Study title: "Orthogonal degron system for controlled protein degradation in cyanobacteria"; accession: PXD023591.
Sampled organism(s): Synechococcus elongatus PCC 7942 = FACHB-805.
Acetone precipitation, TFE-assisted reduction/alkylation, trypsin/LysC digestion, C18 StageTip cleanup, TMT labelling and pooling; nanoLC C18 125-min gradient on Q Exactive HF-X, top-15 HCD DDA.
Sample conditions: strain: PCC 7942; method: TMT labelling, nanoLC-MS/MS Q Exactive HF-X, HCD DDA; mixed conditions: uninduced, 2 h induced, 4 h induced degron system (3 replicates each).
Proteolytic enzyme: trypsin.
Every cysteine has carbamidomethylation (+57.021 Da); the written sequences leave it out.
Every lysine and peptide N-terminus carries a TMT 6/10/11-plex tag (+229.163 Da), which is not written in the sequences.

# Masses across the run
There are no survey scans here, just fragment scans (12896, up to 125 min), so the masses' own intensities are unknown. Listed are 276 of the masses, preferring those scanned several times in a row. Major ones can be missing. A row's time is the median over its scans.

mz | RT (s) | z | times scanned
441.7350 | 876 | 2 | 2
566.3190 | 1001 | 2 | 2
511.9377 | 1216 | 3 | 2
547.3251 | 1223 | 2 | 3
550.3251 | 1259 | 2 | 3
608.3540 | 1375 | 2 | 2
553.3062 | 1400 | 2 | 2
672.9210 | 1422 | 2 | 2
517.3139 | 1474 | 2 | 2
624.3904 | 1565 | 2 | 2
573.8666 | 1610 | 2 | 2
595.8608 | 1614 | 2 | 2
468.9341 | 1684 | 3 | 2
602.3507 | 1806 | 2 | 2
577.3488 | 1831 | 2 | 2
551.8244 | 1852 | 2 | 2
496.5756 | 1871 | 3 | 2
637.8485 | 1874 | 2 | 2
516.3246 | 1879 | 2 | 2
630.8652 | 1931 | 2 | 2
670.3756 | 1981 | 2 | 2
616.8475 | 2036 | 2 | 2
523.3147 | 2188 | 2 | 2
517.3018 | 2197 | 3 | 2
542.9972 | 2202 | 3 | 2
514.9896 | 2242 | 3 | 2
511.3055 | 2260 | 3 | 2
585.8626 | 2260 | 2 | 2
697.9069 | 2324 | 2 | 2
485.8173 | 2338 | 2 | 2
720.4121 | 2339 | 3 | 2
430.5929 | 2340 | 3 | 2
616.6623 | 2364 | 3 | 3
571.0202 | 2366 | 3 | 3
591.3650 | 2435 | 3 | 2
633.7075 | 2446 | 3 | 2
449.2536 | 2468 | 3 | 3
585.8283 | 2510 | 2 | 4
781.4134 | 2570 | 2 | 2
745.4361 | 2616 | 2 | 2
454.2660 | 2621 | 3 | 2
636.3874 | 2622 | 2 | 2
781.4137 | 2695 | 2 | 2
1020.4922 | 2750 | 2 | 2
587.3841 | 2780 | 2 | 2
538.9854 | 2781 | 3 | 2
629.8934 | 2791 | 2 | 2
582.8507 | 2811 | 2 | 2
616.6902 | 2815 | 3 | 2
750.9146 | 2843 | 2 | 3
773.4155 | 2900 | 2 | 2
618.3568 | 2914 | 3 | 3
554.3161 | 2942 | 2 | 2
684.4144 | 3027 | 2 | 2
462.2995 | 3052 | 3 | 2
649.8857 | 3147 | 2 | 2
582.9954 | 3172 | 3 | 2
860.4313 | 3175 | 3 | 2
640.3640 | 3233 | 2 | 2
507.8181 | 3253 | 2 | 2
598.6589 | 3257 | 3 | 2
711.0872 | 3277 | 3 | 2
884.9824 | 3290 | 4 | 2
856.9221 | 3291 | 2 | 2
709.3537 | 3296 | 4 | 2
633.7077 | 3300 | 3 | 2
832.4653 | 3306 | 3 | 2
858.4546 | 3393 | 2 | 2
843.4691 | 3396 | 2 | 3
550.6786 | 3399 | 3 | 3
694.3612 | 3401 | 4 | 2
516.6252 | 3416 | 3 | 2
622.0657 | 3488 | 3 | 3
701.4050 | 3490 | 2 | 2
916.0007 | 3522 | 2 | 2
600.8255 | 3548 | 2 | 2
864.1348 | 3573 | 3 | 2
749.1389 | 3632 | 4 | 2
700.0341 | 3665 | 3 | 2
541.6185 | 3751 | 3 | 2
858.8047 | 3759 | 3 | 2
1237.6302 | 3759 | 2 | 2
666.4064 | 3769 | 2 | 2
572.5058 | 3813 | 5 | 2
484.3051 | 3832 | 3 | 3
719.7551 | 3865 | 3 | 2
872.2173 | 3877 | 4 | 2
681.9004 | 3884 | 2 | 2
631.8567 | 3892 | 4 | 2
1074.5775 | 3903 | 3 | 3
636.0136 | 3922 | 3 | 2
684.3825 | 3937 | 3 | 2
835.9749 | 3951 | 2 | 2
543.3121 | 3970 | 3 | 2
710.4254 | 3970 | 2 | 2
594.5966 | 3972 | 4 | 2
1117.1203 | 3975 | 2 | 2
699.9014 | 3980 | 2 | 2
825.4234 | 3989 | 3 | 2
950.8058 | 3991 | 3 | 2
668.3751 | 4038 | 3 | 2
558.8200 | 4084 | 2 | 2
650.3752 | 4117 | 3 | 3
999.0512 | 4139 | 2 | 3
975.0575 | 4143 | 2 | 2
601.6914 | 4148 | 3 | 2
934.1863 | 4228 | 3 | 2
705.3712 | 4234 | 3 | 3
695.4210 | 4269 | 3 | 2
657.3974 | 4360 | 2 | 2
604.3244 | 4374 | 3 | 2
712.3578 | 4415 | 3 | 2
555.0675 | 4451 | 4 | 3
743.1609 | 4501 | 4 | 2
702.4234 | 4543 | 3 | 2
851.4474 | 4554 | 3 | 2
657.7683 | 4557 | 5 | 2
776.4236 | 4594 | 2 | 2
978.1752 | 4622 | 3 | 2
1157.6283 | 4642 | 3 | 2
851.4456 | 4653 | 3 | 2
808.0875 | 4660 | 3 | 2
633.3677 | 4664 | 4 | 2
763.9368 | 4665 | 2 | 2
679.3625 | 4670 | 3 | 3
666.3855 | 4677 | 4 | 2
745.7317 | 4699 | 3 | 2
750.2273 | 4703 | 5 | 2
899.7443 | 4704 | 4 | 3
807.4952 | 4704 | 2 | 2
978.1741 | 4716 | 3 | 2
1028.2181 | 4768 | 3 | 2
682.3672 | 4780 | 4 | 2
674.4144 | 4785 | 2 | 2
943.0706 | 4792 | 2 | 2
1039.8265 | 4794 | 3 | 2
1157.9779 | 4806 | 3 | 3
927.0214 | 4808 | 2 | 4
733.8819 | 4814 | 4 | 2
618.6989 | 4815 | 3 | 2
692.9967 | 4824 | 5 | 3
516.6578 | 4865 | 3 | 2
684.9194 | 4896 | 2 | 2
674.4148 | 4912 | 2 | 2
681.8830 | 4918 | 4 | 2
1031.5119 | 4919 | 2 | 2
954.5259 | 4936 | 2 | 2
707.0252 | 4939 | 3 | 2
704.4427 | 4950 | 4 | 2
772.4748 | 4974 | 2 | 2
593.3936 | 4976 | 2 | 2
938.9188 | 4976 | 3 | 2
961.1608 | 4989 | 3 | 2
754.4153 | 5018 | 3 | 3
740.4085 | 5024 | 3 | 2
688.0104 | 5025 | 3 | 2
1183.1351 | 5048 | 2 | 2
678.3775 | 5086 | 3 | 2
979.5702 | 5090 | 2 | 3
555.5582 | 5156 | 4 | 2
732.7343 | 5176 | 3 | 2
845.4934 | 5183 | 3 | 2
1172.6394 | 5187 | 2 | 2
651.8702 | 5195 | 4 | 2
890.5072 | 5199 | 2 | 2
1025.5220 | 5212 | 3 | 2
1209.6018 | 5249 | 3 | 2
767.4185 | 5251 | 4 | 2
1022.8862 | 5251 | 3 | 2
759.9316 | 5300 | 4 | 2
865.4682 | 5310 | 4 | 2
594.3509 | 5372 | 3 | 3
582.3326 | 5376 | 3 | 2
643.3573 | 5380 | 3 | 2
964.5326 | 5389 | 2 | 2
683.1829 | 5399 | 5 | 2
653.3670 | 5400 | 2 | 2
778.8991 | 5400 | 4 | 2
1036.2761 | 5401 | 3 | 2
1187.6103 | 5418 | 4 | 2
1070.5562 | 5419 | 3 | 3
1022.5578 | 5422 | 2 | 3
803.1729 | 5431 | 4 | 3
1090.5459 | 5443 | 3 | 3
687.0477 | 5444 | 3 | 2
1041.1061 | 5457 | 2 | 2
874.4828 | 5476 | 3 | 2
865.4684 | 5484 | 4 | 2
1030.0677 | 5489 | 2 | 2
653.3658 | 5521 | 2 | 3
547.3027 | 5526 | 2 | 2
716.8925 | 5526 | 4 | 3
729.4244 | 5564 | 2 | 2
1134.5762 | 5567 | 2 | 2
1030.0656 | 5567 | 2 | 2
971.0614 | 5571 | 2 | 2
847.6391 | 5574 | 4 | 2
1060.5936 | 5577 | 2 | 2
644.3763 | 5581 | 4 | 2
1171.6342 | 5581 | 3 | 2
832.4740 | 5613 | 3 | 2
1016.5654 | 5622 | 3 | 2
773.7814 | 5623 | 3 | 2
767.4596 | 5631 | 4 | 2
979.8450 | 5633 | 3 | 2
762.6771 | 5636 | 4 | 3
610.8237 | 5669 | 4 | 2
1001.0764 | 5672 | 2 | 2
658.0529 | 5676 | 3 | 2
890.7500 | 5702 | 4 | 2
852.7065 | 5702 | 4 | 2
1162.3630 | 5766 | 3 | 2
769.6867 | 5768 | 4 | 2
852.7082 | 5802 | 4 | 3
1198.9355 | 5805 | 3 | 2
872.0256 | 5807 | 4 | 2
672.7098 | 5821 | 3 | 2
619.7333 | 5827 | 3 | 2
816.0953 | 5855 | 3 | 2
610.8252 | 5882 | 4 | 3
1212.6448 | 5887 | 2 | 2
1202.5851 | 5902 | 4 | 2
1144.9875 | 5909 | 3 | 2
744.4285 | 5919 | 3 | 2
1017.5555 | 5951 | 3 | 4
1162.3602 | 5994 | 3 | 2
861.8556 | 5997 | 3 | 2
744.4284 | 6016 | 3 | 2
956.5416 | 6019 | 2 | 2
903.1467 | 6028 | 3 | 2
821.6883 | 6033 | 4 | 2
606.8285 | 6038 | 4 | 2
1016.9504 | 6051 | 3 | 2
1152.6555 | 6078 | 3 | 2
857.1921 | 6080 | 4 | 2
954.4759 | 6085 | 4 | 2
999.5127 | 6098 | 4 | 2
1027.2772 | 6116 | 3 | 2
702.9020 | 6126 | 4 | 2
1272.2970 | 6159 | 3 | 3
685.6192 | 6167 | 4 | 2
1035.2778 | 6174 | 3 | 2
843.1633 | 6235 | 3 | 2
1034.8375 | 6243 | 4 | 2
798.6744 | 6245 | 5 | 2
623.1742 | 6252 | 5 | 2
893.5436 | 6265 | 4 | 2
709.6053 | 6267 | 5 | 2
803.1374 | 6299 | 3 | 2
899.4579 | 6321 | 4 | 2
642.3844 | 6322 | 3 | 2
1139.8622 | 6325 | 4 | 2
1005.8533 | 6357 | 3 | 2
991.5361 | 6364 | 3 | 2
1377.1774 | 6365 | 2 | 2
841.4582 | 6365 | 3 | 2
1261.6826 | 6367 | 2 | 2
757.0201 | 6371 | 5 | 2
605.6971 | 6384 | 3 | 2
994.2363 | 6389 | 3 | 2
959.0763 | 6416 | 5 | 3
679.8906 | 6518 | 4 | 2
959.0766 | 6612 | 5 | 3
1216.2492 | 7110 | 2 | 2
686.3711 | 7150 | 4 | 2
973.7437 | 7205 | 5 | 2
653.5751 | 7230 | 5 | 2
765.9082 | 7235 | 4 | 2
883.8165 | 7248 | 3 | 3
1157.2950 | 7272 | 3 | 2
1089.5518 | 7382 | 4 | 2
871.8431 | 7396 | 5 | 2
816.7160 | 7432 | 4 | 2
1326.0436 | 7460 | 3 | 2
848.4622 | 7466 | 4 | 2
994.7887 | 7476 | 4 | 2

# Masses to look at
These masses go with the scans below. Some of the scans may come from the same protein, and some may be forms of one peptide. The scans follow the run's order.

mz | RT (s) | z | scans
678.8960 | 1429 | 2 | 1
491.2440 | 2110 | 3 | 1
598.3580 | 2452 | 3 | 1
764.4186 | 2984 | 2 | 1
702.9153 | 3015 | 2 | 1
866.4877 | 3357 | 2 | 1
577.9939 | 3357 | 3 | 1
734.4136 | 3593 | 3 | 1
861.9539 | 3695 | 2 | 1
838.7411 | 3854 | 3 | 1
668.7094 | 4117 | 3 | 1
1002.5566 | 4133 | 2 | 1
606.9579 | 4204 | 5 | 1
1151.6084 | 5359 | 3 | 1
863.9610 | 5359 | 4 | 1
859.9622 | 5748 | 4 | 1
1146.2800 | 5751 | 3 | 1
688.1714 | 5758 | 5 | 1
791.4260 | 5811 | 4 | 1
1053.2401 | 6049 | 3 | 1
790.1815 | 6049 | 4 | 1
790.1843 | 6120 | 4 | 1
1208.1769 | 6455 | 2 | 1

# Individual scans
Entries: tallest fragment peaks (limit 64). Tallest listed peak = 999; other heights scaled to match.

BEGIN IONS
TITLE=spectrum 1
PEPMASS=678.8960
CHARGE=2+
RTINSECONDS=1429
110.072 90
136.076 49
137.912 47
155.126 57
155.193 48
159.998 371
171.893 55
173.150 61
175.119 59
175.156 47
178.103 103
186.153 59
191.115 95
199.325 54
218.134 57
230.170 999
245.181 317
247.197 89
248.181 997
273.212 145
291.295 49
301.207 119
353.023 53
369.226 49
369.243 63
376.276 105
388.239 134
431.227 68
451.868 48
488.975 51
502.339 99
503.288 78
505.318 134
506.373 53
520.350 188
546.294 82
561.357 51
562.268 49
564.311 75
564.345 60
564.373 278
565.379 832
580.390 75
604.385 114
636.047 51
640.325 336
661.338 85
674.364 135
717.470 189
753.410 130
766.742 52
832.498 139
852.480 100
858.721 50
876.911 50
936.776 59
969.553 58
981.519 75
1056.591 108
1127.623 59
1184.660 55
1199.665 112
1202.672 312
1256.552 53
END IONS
Fragment assignments: Imm-H (110.072), intact tag (230.170), a1 (273.212), b1 (301.207), y1 (376.276), b2 (388.239), y2 (505.318), y3 (604.385), b4 (640.325), y4 (717.470), b5 (753.410), y5 (832.498), b6 (852.480), y6 (969.553), b7 (981.519), y7 (1056.591)
Peptide matches:
1. ASHDLVEK (near certain)
Source protein: glutamate synthase (ferredoxin) (Synpcc7942_0890, Q31PU9)

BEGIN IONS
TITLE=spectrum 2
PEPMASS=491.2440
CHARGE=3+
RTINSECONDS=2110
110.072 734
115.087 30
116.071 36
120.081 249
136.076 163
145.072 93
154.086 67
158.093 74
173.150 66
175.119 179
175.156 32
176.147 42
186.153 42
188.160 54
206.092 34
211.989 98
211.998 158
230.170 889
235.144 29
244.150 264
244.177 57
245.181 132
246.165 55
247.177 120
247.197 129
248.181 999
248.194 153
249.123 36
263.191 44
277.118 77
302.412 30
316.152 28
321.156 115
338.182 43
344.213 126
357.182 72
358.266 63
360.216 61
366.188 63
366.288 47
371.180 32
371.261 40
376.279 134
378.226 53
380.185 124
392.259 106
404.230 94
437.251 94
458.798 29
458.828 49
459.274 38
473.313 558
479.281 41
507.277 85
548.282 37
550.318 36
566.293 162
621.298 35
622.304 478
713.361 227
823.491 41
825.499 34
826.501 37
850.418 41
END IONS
Fragment assignments: Imm-H (110.072), Imm-F (120.081), Imm-Y (136.076), y1-NH3 (158.093), y1 (175.119), intact tag (230.170), y2-NH3 (321.156), y2 (338.182), b1 (344.213), y5^2 (357.182), b4-H2O^2 (371.180), b4^2 (380.185), y3 (437.251), a2 (479.281), b2 (507.277), y4-H2O (548.282), y4 (566.293), b3 (622.304), y5 (713.361), y6 (850.418)
Peptide matches:
1. NYDHFEVYR (near certain)
Source protein: glutamate synthase (ferredoxin) (Synpcc7942_0890, Q31PU9)

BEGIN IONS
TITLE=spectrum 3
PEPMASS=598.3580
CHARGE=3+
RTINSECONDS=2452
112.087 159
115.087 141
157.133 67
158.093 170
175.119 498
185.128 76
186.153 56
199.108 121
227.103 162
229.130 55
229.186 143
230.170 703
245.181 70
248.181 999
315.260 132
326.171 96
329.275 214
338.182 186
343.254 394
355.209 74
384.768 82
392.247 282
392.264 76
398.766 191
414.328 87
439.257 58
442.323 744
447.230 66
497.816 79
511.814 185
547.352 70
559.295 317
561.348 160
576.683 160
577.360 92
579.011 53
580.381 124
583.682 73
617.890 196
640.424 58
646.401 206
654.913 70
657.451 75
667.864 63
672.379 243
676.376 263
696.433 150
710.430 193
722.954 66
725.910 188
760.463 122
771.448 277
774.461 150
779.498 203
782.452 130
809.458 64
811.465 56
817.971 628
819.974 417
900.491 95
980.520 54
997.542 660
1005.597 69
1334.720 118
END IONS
Fragment assignments: Imm-R-NH3 (112.087), y1-NH3 (158.093), y1 (175.119), internal PT (199.108), internal PE (227.103), y2-NH3 (229.130), intact tag (230.170), a1 (315.260), internal PEV (326.171), b1 (343.254), internal PTR (355.209), b5^2 (398.766), a2 (414.328), internal PEVL (439.257), b2 (442.323), b7^2 (511.814), y5 (559.295), b8^2 (561.348), b9^2 (617.890), b4 (640.424), b10^2 (646.401), y12-NH3^2 (667.864), y6 (672.379), y12^2 (676.376), b11^2 (710.430), y13^2 (725.910), y7 (771.448), b12^2 (774.461), b5-NH3 (779.498), y8 (900.491), y9-NH3 (980.520), y9 (997.542), b7-NH3 (1005.597), y12-NH3 (1334.720)
Peptide matches:
1. LVPTRPEVLGQQAR (near certain)
Source protein: glutamate synthase (ferredoxin) (Synpcc7942_0890, Q31PU9)

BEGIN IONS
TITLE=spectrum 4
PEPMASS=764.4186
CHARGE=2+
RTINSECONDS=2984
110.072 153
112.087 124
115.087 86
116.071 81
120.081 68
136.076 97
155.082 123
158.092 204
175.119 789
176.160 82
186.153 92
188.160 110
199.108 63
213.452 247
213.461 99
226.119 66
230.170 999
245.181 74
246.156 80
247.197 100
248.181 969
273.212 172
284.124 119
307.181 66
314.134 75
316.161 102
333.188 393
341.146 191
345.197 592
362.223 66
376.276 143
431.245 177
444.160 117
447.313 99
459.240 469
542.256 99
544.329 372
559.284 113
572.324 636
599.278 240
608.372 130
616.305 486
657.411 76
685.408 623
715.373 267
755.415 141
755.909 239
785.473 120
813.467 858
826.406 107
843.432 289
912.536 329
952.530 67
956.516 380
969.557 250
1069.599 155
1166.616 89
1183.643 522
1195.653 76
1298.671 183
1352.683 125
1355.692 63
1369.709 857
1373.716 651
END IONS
Fragment assignments: Imm-R-NH3 (112.087), internal GP (155.082), y1-NH3 (158.092), y1 (175.119), intact tag (230.170), y2 (246.156), internal GPE (284.124), internal PES (314.134), y3-NH3 (316.161), y3 (333.188), b1 (345.197), a2 (431.245), b2 (459.240), y5-NH3 (542.256), a3 (544.329), y5 (559.284), b3 (572.324), y6-NH3 (599.278), y6 (616.305), a4 (657.411), b4 (685.408), y7 (715.373), prec-H2O^2 (755.415), prec-NH3^2 (755.909), a5 (785.473), b5 (813.467), y8-NH3 (826.406), y8 (843.432), b6 (912.536), b7-NH3 (952.530), y9 (956.516), b7 (969.557), y10 (1069.599), y11-NH3 (1166.616), y11 (1183.643), b9 (1195.653)
Peptide matches:
1. DNLLQVGPESAR (near certain)
Source protein: glutamate synthase (ferredoxin) (Synpcc7942_0890, Q31PU9)

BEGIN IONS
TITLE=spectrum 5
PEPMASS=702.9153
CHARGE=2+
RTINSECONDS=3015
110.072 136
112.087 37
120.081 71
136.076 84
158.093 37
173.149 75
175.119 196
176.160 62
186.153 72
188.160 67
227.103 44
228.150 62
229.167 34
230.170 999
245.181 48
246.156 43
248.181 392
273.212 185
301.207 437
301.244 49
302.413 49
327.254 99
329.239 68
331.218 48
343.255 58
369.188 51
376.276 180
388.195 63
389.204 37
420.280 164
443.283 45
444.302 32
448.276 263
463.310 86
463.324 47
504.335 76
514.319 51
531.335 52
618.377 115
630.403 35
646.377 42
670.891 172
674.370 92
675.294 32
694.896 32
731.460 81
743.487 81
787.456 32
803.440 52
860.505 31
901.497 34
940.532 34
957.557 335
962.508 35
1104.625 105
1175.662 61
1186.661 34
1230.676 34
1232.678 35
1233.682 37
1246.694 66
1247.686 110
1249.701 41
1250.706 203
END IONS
Fragment assignments: Imm-F (120.081), intact tag (230.170), a1 (273.212), b1 (301.207), y1 (376.276), a2 (420.280), b2 (448.276), y2 (504.335), y3 (618.377), a4 (646.377), b4 (674.370), y4 (731.460), b5 (787.456), y5 (860.505), b6 (901.497), y6-NH3 (940.532), y6 (957.557), y7 (1104.625)
Peptide matches:
1. AFPELNQK (near certain)
Source protein: glutamate synthase (ferredoxin) (Synpcc7942_0890, Q31PU9)

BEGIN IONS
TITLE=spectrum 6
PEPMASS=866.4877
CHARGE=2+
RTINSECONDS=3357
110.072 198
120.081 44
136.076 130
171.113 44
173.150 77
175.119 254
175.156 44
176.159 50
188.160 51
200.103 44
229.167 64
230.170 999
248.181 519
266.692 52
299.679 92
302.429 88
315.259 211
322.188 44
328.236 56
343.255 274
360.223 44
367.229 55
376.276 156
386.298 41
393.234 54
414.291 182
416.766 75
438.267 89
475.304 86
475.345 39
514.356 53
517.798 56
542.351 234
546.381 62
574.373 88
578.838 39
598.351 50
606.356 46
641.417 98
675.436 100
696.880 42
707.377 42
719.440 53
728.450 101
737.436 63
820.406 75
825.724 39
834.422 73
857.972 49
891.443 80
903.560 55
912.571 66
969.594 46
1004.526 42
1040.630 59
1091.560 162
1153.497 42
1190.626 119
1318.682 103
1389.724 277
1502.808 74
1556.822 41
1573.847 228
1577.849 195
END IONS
Fragment assignments: Imm-F (120.081), y1 (175.119), internal AGA (200.103), intact tag (230.170), a1 (315.259), y2 (322.188), b1 (343.255), a2 (386.298), b2 (414.291), a3 (514.356), b3 (542.351), b4 (641.417), b5 (728.450), y7 (820.406), prec-NH3^2 (857.972), y8 (891.443), b7 (912.571), b8 (969.594), y9 (1004.526), b9 (1040.630), y10 (1091.560), y11 (1190.626), y12 (1318.682), y13 (1389.724)
Peptide matches:
1. IAQVSLAGAQQNFR (near certain)
Source protein: glutamate synthase (ferredoxin) (Synpcc7942_0890, Q31PU9)

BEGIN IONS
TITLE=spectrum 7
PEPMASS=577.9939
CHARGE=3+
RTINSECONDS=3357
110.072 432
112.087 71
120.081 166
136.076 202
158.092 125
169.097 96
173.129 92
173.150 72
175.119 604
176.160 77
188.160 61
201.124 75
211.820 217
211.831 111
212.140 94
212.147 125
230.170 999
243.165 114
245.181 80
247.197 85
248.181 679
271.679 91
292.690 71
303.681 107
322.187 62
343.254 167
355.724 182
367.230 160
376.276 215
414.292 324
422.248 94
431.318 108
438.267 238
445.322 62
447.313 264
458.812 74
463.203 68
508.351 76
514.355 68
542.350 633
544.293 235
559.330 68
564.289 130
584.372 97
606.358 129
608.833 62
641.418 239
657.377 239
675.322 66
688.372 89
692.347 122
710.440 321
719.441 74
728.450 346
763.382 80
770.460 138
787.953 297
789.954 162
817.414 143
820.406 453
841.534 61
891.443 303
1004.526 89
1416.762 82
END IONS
Same neutral mass as scan 6, in a different charge state and at about the same time. Shared peaks include scan 6's b3, b4, b5, y1, y2, y7, y8 and y9.
Fragment assignments: Imm-R-NH3 (112.087), Imm-F (120.081), y1-NH3 (158.092), y1 (175.119), intact tag (230.170), y2 (322.187), b1 (343.254), b2 (414.292), a3 (514.355), b3 (542.350), y4 (564.289), b4 (641.418), y5-NH3 (675.322), y5 (692.347), b5-H2O (710.440), b5 (728.450), y6 (763.382), y7 (820.406), b6 (841.534), y8 (891.443), y9 (1004.526)
Peptide matches:
1. IAQVSLAGAQQNFR (near certain)
Source protein: glutamate synthase (ferredoxin) (Synpcc7942_0890, Q31PU9)

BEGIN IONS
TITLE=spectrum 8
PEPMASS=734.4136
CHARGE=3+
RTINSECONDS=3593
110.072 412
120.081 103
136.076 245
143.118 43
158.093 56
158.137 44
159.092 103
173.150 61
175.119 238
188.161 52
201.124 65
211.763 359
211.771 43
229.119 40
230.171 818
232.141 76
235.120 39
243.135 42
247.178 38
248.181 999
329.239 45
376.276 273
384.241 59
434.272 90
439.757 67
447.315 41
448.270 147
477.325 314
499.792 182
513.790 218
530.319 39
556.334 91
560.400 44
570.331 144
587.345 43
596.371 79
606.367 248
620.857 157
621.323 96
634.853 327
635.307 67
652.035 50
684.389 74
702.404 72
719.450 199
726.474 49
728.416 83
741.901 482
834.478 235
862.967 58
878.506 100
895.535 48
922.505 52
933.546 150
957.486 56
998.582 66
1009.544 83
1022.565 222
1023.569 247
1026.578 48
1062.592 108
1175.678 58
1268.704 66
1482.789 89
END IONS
Fragment assignments: internal EV-CO (201.124), internal EV (229.119), intact tag (230.171), internal IE (243.135), y1 (376.276), b6^2 (384.241), b7-NH3^2 (439.757), b7^2 (448.270), y2 (477.325), b8^2 (513.790), b9^2 (570.331), b4-NH3 (596.371), y3 (606.367), b10^2 (634.853), b11^2 (684.389), y4 (719.450), prec-H2O^3 (728.416), b12^2 (741.901), y5 (834.478), b14^2 (862.967), b7-NH3 (878.506), b7 (895.535), y6 (933.546), a8 (998.582), b8-NH3 (1009.544), b8 (1026.578), y7 (1062.592), y8 (1175.678), b10 (1268.704), b12 (1482.789)
Peptide matches:
1. GRLGPGQMIEVDLETK (near certain)
Source protein: glutamate synthase (ferredoxin) (Synpcc7942_0890, Q31PU9)

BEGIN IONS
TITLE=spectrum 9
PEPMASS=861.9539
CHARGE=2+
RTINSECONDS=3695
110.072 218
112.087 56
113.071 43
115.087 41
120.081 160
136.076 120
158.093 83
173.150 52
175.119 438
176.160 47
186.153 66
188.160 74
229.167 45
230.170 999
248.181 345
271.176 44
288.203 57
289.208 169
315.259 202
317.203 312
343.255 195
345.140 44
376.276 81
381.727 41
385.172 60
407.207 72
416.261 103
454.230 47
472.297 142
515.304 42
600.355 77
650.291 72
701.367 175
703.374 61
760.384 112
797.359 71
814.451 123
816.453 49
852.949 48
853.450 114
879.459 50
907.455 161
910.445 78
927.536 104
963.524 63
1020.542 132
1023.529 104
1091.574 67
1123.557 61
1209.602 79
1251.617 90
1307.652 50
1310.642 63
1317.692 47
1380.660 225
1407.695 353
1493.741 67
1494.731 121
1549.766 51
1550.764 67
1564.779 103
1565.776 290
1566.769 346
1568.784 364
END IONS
Fragment assignments: Imm-R-NH3 (112.087), Imm-F (120.081), y1-NH3 (158.093), y1 (175.119), intact tag (230.170), y2-NH3 (271.176), y2 (288.203), a1 (315.259), b1 (343.255), internal SEQ (345.140), y3 (416.261), b2 (472.297), b3 (600.355), y6 (703.374), b4 (760.384), y7 (816.453), prec-H2O^2 (852.949), prec-NH3^2 (853.450), a5 (879.459), b5 (907.455), y8 (963.524), b6 (1020.542), b7 (1091.574), y9 (1123.557), y10 (1251.617), b9 (1307.652), y11 (1380.660)
Peptide matches:
1. IEQCFIASEQLR (near certain)
Source protein: glutamate synthase (ferredoxin) (Synpcc7942_0890, Q31PU9)

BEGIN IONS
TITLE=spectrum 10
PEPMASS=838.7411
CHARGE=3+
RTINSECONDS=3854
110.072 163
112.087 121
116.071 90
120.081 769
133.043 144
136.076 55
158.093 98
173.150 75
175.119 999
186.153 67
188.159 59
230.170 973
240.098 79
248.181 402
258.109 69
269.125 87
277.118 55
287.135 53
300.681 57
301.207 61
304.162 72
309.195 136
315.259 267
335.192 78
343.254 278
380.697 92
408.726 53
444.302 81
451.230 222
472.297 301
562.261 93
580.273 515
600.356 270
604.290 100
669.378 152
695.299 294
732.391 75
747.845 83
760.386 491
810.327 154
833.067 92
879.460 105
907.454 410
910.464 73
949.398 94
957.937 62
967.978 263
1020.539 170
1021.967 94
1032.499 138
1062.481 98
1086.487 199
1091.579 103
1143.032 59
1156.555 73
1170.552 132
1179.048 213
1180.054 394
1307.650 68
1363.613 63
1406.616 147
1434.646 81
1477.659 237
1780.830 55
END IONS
Relative to scan 9, this peptide measures about 791.31 Da heavier. Recurring here: scan 9's b2, b3, b4, b5, b6, b7, b9 and y1.
Fragment assignments: Imm-R-NH3 (112.087), Imm-F (120.081), Imm-C(cam) (133.043), y1-NH3 (158.093), y1 (175.119), intact tag (230.170), internal EQ-H2O (240.098), internal EQ (258.109), internal EF (277.118), y2-NH3 (287.135), y2 (304.162), a1 (315.259), b1 (343.254), a2 (444.302), y3 (451.230), b2 (472.297), y4-H2O (562.261), y4 (580.273), b3 (600.356), y9^2 (604.290), y5 (695.299), a4 (732.391), y12^2 (747.845), b4 (760.386), y6 (810.327), prec-NH3^3 (833.067), a5 (879.460), b5 (907.454), b13^2 (910.464), y7-NH3 (949.398), y15^2 (957.937), b14^2 (967.978), b6 (1020.539), y16^2 (1021.967), b15^2 (1032.499), y8-NH3 (1062.481), y17^2 (1086.487), b7 (1091.579), b17^2 (1170.552), b9 (1307.650), y11-NH3 (1406.616), y12-NH3 (1477.659)
Peptide matches:
1. IEQCFIASEQLRDDEFER (near certain)
Source protein: glutamate synthase (ferredoxin) (Synpcc7942_0890, Q31PU9)

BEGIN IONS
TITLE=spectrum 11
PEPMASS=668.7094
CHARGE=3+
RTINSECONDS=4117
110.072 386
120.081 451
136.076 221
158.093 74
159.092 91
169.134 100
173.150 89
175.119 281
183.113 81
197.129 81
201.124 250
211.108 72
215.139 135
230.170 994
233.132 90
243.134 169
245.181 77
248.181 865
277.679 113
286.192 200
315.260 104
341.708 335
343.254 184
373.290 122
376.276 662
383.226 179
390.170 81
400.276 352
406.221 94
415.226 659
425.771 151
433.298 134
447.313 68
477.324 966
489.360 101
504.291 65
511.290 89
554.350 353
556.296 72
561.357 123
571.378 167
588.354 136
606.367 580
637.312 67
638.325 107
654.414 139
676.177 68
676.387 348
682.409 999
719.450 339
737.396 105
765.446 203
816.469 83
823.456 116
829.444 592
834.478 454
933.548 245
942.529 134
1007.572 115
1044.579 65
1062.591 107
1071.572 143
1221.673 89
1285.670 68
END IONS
Relative to scan 8, this peptide measures about 197.11 Da lighter. Recurring here: scan 8's y1, y2, y3, y4, y5, y6 and y7. Moved by the same mass: that scan's b10 to 1071.572 (b8 here), b12 to 1285.670 (b10 here).
Fragment assignments: internal IE-CO (215.139), intact tag (230.170), internal IE (243.134), a1 (315.260), b1 (343.254), y1 (376.276), internal M(+15.99)IE (390.170), b2 (400.276), y2 (477.324), b4 (554.350), y3-H2O (588.354), y3 (606.367), a5 (654.414), b5 (682.409), y4 (719.450), b6-CH4SO (765.446), y5-H2O (816.469), b6 (829.444), y5 (834.478), y6 (933.548), b7 (942.529), b8-CH4SO (1007.572), y7-H2O (1044.579), y7 (1062.591), b8 (1071.572), b10-CH4SO (1221.673), b10 (1285.670)
Peptide matches:
1. LGPGQM(+15.99)IEVDLETK (near certain)
Source protein: glutamate synthase (ferredoxin) (Synpcc7942_0890, Q31PU9)

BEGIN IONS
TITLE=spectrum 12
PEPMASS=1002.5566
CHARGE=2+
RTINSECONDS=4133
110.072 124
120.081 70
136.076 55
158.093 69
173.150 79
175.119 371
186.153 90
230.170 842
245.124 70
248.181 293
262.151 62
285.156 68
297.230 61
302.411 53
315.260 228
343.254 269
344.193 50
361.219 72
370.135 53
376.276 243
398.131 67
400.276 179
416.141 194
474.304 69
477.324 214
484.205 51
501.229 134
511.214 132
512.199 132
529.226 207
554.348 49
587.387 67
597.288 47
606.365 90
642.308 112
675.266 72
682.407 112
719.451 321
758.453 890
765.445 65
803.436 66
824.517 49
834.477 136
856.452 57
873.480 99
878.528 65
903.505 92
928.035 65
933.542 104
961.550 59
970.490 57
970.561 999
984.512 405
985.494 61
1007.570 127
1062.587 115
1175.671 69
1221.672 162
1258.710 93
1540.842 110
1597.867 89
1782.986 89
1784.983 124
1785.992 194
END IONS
Same neutral mass as scan 11, at another charge and at about the same time. The peaks in common include scan 11's b5, y1, y2, y3, y4, y5, y6 and y7.
Fragment assignments: intact tag (230.170), a1 (315.260), b1 (343.254), y1 (376.276), b2 (400.276), y2 (477.324), b4 (554.348), y3 (606.365), b5 (682.407), y4 (719.451), b6-CH4SO (765.445), y5 (834.477), b7-CH4SO (878.528), y6 (933.542), prec-CH4SO^2 (970.561), b8-CH4SO (1007.570), y7 (1062.587), y8 (1175.671), b10-CH4SO (1221.672), y9-CH4SO (1258.710), y12-CH4SO (1540.842), y13-CH4SO (1597.867)
Peptide matches:
1. LGPGQM(+15.99)IEVDLETK (near certain)
Source protein: glutamate synthase (ferredoxin) (Synpcc7942_0890, Q31PU9)

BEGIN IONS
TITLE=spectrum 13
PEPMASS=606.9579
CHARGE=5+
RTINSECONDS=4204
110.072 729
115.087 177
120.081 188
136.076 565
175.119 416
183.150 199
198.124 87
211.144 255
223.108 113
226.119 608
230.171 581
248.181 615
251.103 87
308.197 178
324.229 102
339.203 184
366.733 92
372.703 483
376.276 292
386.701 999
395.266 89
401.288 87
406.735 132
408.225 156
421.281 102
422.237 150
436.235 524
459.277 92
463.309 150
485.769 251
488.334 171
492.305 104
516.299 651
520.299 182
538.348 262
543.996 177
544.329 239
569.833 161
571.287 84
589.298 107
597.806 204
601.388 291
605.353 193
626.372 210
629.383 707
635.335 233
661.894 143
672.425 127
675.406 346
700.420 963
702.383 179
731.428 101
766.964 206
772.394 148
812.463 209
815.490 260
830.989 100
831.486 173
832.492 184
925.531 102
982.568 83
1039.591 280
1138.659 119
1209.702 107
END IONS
Fragment assignments: Imm-H (110.072), Imm-Y (136.076), y1 (175.119), internal IP-CO (183.150), internal PQ-CO (198.124), internal IP (211.144), internal SY-CO (223.108), internal PQ (226.119), intact tag (230.171), internal SY (251.103), internal IPP (308.197), internal PLL (324.229), internal PQI (339.203), internal PLLA (395.266), y3 (401.288), y6^2 (406.735), internal IPPL (421.281), b3 (459.277), b4 (516.299), y9^2 (520.299), y4 (538.348), y15^3 (543.996), y15^3 M+1 (544.329), y10^2 (569.833), internal PQISY (589.298), a5 (601.388), y11^2 (605.353), b5 (629.383), y12^2 (661.894), a6 (672.425), y5 (675.406), b6 (700.420), internal PQISYI (702.383), y14^2 (766.964), y6 (812.463), y15^2 (815.490), b8 (925.531), y8 (982.568), y9 (1039.591), y10 (1138.659), y11 (1209.702)
Peptide matches:
1. TGAGLAPQISYIPPLLAVGAVHHHLIR (near certain)
Source protein: glutamate synthase (ferredoxin) (Synpcc7942_0890, Q31PU9)

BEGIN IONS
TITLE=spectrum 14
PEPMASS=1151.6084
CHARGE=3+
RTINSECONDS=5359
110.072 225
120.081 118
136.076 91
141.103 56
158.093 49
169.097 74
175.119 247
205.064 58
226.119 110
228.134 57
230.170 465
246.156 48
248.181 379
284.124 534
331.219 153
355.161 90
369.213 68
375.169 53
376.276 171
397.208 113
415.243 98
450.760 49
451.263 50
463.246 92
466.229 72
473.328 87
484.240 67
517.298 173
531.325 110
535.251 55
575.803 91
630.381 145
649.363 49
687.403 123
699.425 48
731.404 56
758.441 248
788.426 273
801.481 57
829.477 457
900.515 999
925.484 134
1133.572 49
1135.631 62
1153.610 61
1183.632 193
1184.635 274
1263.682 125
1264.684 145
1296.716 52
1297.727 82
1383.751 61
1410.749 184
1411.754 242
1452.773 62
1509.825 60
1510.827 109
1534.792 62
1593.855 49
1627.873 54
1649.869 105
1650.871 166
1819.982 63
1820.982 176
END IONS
Fragment assignments: Imm-H (110.072), Imm-F (120.081), internal AP-CO (141.103), y1-NH3 (158.093), internal AP (169.097), y1 (175.119), internal GM(+15.99) (205.064), internal PQ (226.119), internal GLG (228.134), intact tag (230.170), y2 (246.156), internal PAD (284.124), b1 (331.219), internal APAD (355.161), internal GLGM(+15.99) (375.169), internal PADL (397.208), y9^2 (463.246), internal PADLS (484.240), b2 (517.298), y5 (531.325), y11^2 (575.803), b3 (630.381), b4 (687.403), y7 (731.404), b5 (758.441), y8 (788.426), a6 (801.481), b6 (829.477), b7 (900.515), y9 (925.484), y11-NH3 (1133.572), b10 (1183.632), b10 M+1 (1184.635), y12 (1263.682), y12 M+1 (1264.684), b11 (1296.716), b12 (1383.751), y13 (1410.749), y13 M+1 (1411.754), b13-H2O (1452.773), y14 (1509.825), y14 M+1 (1510.827), y16-CH4SO (1649.869), y16-CH4SO M+1 (1650.871), y18-CH4SO (1819.982)
Peptide matches:
1. TWLGAAAPADLSSVGLGM(+15.99)VFLPQHGAEATIAR (near certain)
Source protein: glutamate synthase (ferredoxin) (Synpcc7942_0890, Q31PU9)

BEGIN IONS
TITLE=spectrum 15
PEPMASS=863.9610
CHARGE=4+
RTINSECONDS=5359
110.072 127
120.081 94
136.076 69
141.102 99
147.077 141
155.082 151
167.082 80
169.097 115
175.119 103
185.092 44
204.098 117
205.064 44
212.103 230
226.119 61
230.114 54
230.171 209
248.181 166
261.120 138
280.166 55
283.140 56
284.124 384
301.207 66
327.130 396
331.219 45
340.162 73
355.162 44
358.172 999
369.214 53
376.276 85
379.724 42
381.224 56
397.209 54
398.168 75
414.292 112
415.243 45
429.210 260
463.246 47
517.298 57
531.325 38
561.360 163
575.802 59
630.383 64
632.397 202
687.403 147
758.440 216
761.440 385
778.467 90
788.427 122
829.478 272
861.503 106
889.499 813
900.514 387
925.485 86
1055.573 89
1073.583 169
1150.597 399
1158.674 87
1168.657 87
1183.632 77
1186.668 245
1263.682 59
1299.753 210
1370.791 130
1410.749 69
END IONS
The same neutral mass as scan 14, at another charge and at about the same time. The peaks in common include that scan's y1, y5, y8, y9, y9^2, y11^2, y12 and y13.
Fragment assignments: Imm-H (110.072), Imm-F (120.081), y1 (175.119), intact tag (230.171), internal PAD (284.124), b1 (331.219), internal APAD (355.162), internal PADL (397.209), y9^2 (463.246), b2 (517.298), y5 (531.325), y11^2 (575.802), b3 (630.383), b4 (687.403), b5 (758.440), y8 (788.427), b6 (829.478), b7 (900.514), y9 (925.485), y11 (1150.597), b10 (1183.632), y12 (1263.682), y13 (1410.749)
Peptide matches:
1. TWLGAAAPADLSSVGLGM(+15.99)VFLPQHGAEATIAR (very likely)
Source protein: glutamate synthase (ferredoxin) (Synpcc7942_0890, Q31PU9)

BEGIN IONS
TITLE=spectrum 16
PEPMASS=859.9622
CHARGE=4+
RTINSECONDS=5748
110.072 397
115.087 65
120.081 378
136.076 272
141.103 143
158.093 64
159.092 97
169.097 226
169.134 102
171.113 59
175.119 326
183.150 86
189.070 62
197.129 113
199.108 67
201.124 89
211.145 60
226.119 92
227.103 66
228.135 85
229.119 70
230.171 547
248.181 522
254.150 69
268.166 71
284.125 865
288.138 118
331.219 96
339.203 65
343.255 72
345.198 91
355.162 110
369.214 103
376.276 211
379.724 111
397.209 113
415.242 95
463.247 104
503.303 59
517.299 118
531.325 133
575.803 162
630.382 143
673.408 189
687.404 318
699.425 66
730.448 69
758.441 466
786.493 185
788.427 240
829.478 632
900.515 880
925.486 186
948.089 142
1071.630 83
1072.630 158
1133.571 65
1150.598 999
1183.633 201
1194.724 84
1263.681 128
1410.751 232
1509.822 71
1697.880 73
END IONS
Against scan 14, this peptide measures about 15.98 Da lighter. Shared peaks include scan 14's y5, y8, y9, y9^2, y11^2, y12, y13 and y14.
Fragment assignments: Imm-H (110.072), Imm-F (120.081), internal AP-CO (141.103), y1-NH3 (158.093), Imm-W (159.092), internal AP (169.097), internal LG (171.113), y1 (175.119), internal LP-CO (183.150), internal GM (189.070), internal LS (201.124), internal LP (211.145), internal PQ (226.119), internal GLG (228.135), internal DL (229.119), intact tag (230.171), internal PAD (284.125), internal GMV (288.138), b1 (331.219), internal LPQ (339.203), internal APAD (355.162), internal PADL (397.209), y9^2 (463.247), b2 (517.299), y5 (531.325), y11^2 (575.803), b3 (630.382), b4 (687.404), a5 (730.448), b5 (758.441), y8 (788.427), b6 (829.478), b7 (900.515), y9 (925.486), y11-NH3 (1133.571), y11 (1150.598), b10 (1183.633), y12 (1263.681), y13 (1410.751), y14 (1509.822), y16 (1697.880)
Peptide matches:
1. TWLGAAAPADLSSVGLGMVFLPQHGAEATIAR (near certain)
Source protein: glutamate synthase (ferredoxin) (Synpcc7942_0890, Q31PU9)

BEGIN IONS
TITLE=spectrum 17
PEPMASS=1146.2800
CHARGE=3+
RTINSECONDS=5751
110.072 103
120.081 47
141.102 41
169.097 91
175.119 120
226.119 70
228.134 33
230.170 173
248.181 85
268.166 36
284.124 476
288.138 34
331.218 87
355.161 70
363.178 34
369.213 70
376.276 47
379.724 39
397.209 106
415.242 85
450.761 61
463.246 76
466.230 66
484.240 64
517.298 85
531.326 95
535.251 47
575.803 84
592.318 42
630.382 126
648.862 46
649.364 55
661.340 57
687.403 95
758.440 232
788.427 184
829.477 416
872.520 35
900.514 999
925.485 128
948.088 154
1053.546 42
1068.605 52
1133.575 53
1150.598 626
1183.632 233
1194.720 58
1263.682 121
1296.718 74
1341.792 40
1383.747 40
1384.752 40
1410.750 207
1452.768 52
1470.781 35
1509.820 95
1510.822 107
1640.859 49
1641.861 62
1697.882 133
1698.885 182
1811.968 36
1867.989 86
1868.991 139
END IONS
The same neutral mass as scan 16, at another charge and at about the same time. Recurring here: scan 16's y9, y9^2, y11, y11^2, y12, y13, y14 and y16.
Fragment assignments: Imm-H (110.072), Imm-F (120.081), internal AP-CO (141.102), internal AP (169.097), y1 (175.119), internal PQ (226.119), internal GLG (228.134), intact tag (230.170), internal PAD (284.124), internal GMV (288.138), b1 (331.218), internal APAD (355.161), internal PQH (363.178), internal PADL (397.209), y9^2 (463.246), internal PADLS (484.240), b2 (517.298), y5 (531.326), y11^2 (575.803), b3 (630.382), b4 (687.403), b5 (758.440), y8 (788.427), b6 (829.477), a7 (872.520), b7 (900.514), y9 (925.485), y10 (1053.546), b9 (1068.605), y11-NH3 (1133.575), y11 (1150.598), b10 (1183.632), y12 (1263.682), b11 (1296.718), b12 (1383.747), b12 M+1 (1384.752), y13 (1410.750), b13-H2O (1452.768), b13 (1470.781), y14 (1509.820), y14 M+1 (1510.822), y15 (1640.859), y15 M+1 (1641.861), y16 (1697.882), y16 M+1 (1698.885), y18 (1867.989), y18 M+1 (1868.991)
Peptide matches:
1. TWLGAAAPADLSSVGLGMVFLPQHGAEATIAR (near certain)
Source protein: glutamate synthase (ferredoxin) (Synpcc7942_0890, Q31PU9)

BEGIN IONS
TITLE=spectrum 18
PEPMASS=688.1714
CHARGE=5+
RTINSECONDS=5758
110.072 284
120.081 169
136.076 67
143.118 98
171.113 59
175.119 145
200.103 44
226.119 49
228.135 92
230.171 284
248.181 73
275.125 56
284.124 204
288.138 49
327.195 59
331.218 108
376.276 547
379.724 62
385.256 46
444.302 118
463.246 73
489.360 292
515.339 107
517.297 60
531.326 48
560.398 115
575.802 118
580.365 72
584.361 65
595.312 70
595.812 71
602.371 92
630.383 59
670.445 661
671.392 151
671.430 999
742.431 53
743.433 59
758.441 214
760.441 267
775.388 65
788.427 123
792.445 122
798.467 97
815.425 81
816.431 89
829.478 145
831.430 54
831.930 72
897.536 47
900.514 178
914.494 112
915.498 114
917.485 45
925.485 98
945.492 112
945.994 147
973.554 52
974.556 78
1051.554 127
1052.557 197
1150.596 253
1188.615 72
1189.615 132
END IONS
Same neutral mass as scan 16, at another charge and at about the same time. Recurring here: scan 16's b7, y1, y5, y8, y9, y9^2, y11 and y11^2.
Fragment assignments: Imm-H (110.072), Imm-F (120.081), y1 (175.119), internal GAA (200.103), internal GLG (228.135), intact tag (230.171), internal PAD (284.124), internal GMV (288.138), b1 (331.218), y9^2 (463.246), b2 (517.297), y5 (531.326), y11^2 (575.802), b3 (630.383), b5 (758.441), y8 (788.427), b6 (829.478), b7 (900.514), y28^3 (917.485), y9 (925.485), y11 (1150.596)
Peptide matches:
1. TWLGAAAPADLSSVGLGMVFLPQHGAEATIAR (very likely)
Source protein: glutamate synthase (ferredoxin) (Synpcc7942_0890, Q31PU9)
Probable second peptide in the scan: TLASSAVGGILDMIHHVEETAPLR (4+), giving y3 (385.256), b2 (444.302), b3 (515.339), b4 (602.371), b6 (760.441), y7 (815.425), y8 (914.494), b9 (973.554), y9 (1051.554), y10 (1188.615)

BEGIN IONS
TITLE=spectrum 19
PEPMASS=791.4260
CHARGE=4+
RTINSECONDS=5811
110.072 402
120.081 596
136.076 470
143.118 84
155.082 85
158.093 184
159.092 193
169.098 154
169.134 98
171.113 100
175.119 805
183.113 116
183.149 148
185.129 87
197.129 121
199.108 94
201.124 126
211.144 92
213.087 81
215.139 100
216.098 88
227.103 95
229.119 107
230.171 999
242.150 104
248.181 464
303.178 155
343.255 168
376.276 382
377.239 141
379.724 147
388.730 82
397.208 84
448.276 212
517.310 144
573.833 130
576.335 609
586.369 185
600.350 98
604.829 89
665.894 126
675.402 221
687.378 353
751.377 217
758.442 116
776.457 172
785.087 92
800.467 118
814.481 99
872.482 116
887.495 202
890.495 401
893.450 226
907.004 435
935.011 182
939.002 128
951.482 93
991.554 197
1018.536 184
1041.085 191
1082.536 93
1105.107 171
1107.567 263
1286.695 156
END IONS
Fragment assignments: Imm-F (120.081), y1-NH3 (158.093), y1 (175.119), intact tag (230.171), internal LGA (242.150), y3 (303.178), b1 (377.239), internal PAID (397.208), b2 (448.276), y5 (517.310), b3 (576.335), y6-CH4SO (600.350), b4 (675.402), y7-CH4SO (687.378), y7 (751.377), b5-H2O (758.442), b5 (776.457), y8-CH4SO (800.467), b6-H2O (872.482), y9-CH4SO (887.495), b6 (890.495), y17-CH4SO^2 (907.004), b15^2 (935.011), y17^2 (939.002), b16^2 (991.554), y10-CH4SO (1018.536), b17^2 (1041.085), y10 (1082.536), b10 (1286.695)
Peptide matches:
1. FAQVTNPAIDPLRESLVMSLSM(+15.99)TLGAR (very likely)
Source protein: glutamate synthase (ferredoxin) (Synpcc7942_0890, Q31PU9)

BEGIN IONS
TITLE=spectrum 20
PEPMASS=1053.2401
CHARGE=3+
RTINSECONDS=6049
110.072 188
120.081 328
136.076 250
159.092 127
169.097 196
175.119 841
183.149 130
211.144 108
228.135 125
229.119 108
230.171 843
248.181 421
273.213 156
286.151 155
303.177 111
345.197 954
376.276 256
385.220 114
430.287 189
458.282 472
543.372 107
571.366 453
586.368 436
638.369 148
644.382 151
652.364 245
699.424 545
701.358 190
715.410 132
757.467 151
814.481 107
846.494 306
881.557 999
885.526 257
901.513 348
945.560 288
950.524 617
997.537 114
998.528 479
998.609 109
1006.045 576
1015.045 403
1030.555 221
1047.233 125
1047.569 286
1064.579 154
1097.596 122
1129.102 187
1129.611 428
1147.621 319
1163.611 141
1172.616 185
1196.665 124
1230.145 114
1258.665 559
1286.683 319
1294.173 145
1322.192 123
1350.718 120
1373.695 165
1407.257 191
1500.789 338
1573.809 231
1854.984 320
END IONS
Fragment assignments: Imm-F (120.081), internal PA (169.097), y1 (175.119), internal VQ (228.135), internal LD (229.119), intact tag (230.171), y2-NH3 (286.151), y2 (303.177), b1 (345.197), y3-NH3 (385.220), a2 (430.287), b2 (458.282), a3 (543.372), b3 (571.366), y5 (586.368), b9^2 (652.364), b4 (699.424), y6 (715.410), y7 (814.481), b5 (846.494), y8 (901.513), b6 (945.560), b15^2 (950.524), y18-NH3^2 (997.537), y18^2 (1006.045), b16^2 (1015.045), y9 (1030.555), prec-H2O^3 (1047.233), prec-NH3^3 (1047.569), b17^2 (1064.579), b18^2 (1129.102), b18^2 M+1 (1129.611), b8 (1147.621), b19-H2O^2 (1163.611), b19^2 (1172.616), y22^2 (1230.145), y11 (1258.665), b21^2 (1286.683), y23^2 (1294.173), b22^2 (1322.192), y24^2 (1350.718), y12 (1373.695), y25^2 (1407.257), y14 (1573.809), y17 (1854.984)
Peptide matches:
1. DLLQFVSDRPAISLDEVESVEAIVQR (near certain)
Source protein: glutamate synthase (ferredoxin) (Synpcc7942_0890, Q31PU9)

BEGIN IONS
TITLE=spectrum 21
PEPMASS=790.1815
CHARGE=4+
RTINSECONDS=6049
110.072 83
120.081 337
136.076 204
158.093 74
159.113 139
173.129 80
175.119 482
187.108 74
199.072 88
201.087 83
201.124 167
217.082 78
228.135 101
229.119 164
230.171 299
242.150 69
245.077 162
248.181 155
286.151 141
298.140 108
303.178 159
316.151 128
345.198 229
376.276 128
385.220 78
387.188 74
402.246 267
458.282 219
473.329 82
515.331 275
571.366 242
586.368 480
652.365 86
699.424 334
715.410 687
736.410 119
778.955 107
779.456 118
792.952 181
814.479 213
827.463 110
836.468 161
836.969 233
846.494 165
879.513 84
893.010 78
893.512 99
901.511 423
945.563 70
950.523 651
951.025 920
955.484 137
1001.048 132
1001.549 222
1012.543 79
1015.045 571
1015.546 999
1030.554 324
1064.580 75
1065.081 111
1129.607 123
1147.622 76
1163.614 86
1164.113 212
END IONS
The same neutral mass as scan 20, at another charge and at about the same time. The peaks in common include that scan's b17^2, y1, y2, y5, y6, y7, y8 and y9.
Fragment assignments: Imm-F (120.081), y1-NH3 (158.093), internal VS-CO (159.113), internal IS-CO (173.129), y1 (175.119), internal VS (187.108), internal ES-H2O (199.072), internal EA (201.087), internal IS (201.124), internal ES (217.082), internal VQ (228.135), internal LD (229.119), intact tag (230.171), internal LQ (242.150), internal DE (245.077), y2-NH3 (286.151), internal SLD-H2O (298.140), y2 (303.178), internal SLD (316.151), b1 (345.198), y3-NH3 (385.220), internal SVEA (387.188), y3 (402.246), b2 (458.282), y4 (515.331), b3 (571.366), y5 (586.368), b9^2 (652.365), b4 (699.424), y6 (715.410), b11^2 (736.410), b12^2 (792.952), y7 (814.479), b13-H2O^2 (827.463), b13^2 (836.468), b13^2 M+1 (836.969), b5 (846.494), b14^2 (893.010), b14^2 M+1 (893.512), y8 (901.511), b6 (945.563), b15^2 (950.523), b15^2 M+1 (951.025), y9-H2O (1012.543), b16^2 (1015.045), b16^2 M+1 (1015.546), y9 (1030.554), b17^2 (1064.580), b17^2 M+1 (1065.081), b8 (1147.622), b19-H2O^2 (1163.614), b19-NH3^2 (1164.113)
Peptide matches:
1. DLLQFVSDRPAISLDEVESVEAIVQR (near certain)
Source protein: glutamate synthase (ferredoxin) (Synpcc7942_0890, Q31PU9)

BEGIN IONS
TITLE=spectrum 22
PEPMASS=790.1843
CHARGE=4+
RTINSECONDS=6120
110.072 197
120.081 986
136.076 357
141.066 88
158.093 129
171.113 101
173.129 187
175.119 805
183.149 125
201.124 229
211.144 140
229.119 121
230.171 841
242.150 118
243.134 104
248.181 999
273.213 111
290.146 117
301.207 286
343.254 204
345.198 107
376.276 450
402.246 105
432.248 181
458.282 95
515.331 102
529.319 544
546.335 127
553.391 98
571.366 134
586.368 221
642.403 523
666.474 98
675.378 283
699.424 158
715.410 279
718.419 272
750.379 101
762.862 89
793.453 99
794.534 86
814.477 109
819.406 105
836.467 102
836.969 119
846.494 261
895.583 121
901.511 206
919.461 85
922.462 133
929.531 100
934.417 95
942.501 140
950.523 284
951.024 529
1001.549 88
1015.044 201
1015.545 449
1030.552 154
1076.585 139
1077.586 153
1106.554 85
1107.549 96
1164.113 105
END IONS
Same neutral mass as scan 20, at another charge. The peaks in common include scan 20's b15^2, b16^2, y1, y5, y6, y7, y8 and y9.
Fragment assignments: Imm-F (120.081), y1-NH3 (158.093), y1 (175.119), intact tag (230.171), b1 (345.198), y3 (402.246), b2 (458.282), y4 (515.331), b3 (571.366), y5 (586.368), b4 (699.424), y6 (715.410), y7 (814.477), b13^2 (836.467), b13^2 M+1 (836.969), b5 (846.494), y8 (901.511), b15^2 (950.523), b15^2 M+1 (951.024), b16^2 (1015.044), b16^2 M+1 (1015.545), y9 (1030.552), b19-NH3^2 (1164.113)
Peptide matches:
1. DLLQFVSDRPAISLDEVESVEAIVQR (near certain)
Source protein: glutamate synthase (ferredoxin) (Synpcc7942_0890, Q31PU9)

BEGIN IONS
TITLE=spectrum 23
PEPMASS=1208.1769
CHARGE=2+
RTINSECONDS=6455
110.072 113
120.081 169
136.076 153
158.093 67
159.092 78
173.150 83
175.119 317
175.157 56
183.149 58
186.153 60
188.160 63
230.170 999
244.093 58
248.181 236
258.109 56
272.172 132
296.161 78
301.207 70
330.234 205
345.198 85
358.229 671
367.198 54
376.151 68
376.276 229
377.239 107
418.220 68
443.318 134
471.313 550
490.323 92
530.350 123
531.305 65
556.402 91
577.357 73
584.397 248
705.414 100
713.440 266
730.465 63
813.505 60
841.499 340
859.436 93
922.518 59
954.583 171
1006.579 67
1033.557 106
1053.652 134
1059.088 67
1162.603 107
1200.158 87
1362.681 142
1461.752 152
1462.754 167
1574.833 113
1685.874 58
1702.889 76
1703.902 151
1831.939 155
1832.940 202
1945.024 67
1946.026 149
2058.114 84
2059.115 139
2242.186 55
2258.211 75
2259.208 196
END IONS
Fragment assignments: Imm-F (120.081), y1-NH3 (158.093), Imm-W (159.092), y1 (175.119), intact tag (230.170), internal EN (244.093), internal EQ (258.109), a1 (330.234), b1 (358.229), y3 (418.220), a2 (443.318), b2 (471.313), y4 (531.305), a3 (556.402), b3 (584.397), b4 (713.440), a5 (813.505), b5 (841.499), b6 (954.583), y8 (1033.557), b7 (1053.652), y9 (1162.603), y11 (1362.681), y12 (1461.752), y12 M+1 (1462.754), y13 (1574.833), y14-NH3 (1685.874), y14 (1702.889), y14 M+1 (1703.902), y15 (1831.939), y15 M+1 (1832.940), y16 (1945.024), y16 M+1 (1946.026), y17 (2058.114), y17 M+1 (2059.115)
Peptide matches:
1. QLIEQIVAEENLQFLGWR (very likely)
Source protein: glutamate synthase (ferredoxin) (Synpcc7942_0890, Q31PU9)

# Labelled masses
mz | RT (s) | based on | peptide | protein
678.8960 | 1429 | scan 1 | ASHDLVEK | glutamate synthase (ferredoxin) (Q31PU9)
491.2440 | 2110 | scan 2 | NYDHFEVYR | glutamate synthase (ferredoxin) (Q31PU9)
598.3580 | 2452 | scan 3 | LVPTRPEVLGQQAR | glutamate synthase (ferredoxin) (Q31PU9)
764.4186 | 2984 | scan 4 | DNLLQVGPESAR | glutamate synthase (ferredoxin) (Q31PU9)
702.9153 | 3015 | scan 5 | AFPELNQK | glutamate synthase (ferredoxin) (Q31PU9)
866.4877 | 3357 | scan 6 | IAQVSLAGAQQNFR | glutamate synthase (ferredoxin) (Q31PU9)
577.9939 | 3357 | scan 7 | IAQVSLAGAQQNFR | glutamate synthase (ferredoxin) (Q31PU9)
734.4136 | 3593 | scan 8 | GRLGPGQMIEVDLETK | glutamate synthase (ferredoxin) (Q31PU9)
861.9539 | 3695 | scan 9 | IEQCFIASEQLR | glutamate synthase (ferredoxin) (Q31PU9)
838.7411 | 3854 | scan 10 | IEQCFIASEQLRDDEFER | glutamate synthase (ferredoxin) (Q31PU9)
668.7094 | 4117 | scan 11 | LGPGQM(+15.99)IEVDLETK | glutamate synthase (ferredoxin) (Q31PU9)
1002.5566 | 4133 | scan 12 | LGPGQM(+15.99)IEVDLETK | glutamate synthase (ferredoxin) (Q31PU9)
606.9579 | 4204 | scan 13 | TGAGLAPQISYIPPLLAVGAVHHHLIR | glutamate synthase (ferredoxin) (Q31PU9)
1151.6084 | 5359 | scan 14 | TWLGAAAPADLSSVGLGM(+15.99)VFLPQHGAEATIAR | glutamate synthase (ferredoxin) (Q31PU9)
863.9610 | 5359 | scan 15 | TWLGAAAPADLSSVGLGM(+15.99)VFLPQHGAEATIAR | glutamate synthase (ferredoxin) (Q31PU9)
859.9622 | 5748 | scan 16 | TWLGAAAPADLSSVGLGMVFLPQHGAEATIAR | glutamate synthase (ferredoxin) (Q31PU9)
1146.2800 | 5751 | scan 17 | TWLGAAAPADLSSVGLGMVFLPQHGAEATIAR | glutamate synthase (ferredoxin) (Q31PU9)
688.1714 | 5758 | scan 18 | TWLGAAAPADLSSVGLGMVFLPQHGAEATIAR | glutamate synthase (ferredoxin) (Q31PU9)
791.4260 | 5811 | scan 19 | FAQVTNPAIDPLRESLVMSLSM(+15.99)TLGAR | glutamate synthase (ferredoxin) (Q31PU9)
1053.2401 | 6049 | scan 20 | DLLQFVSDRPAISLDEVESVEAIVQR | glutamate synthase (ferredoxin) (Q31PU9)
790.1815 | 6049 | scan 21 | DLLQFVSDRPAISLDEVESVEAIVQR | glutamate synthase (ferredoxin) (Q31PU9)
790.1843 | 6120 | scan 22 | DLLQFVSDRPAISLDEVESVEAIVQR | glutamate synthase (ferredoxin) (Q31PU9)
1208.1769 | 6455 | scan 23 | QLIEQIVAEENLQFLGWR | glutamate synthase (ferredoxin) (Q31PU9)

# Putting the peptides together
- Scans 1, 2, 3, 4, 5, 6, 7, 8, 9, 10, 11, 12, 13, 14, 15, 16, 17, 18, 19, 20, 21, 22 and 23: 15 peptides of glutamate synthase (ferredoxin) (Synpcc7942_0890, Q31PU9). These scans cover residues 39-46, 83-146, 152-169, 411-426, 526-564, 632-658, 718-731, 799-806, 842-850 and 863-888 of its 1536 residues.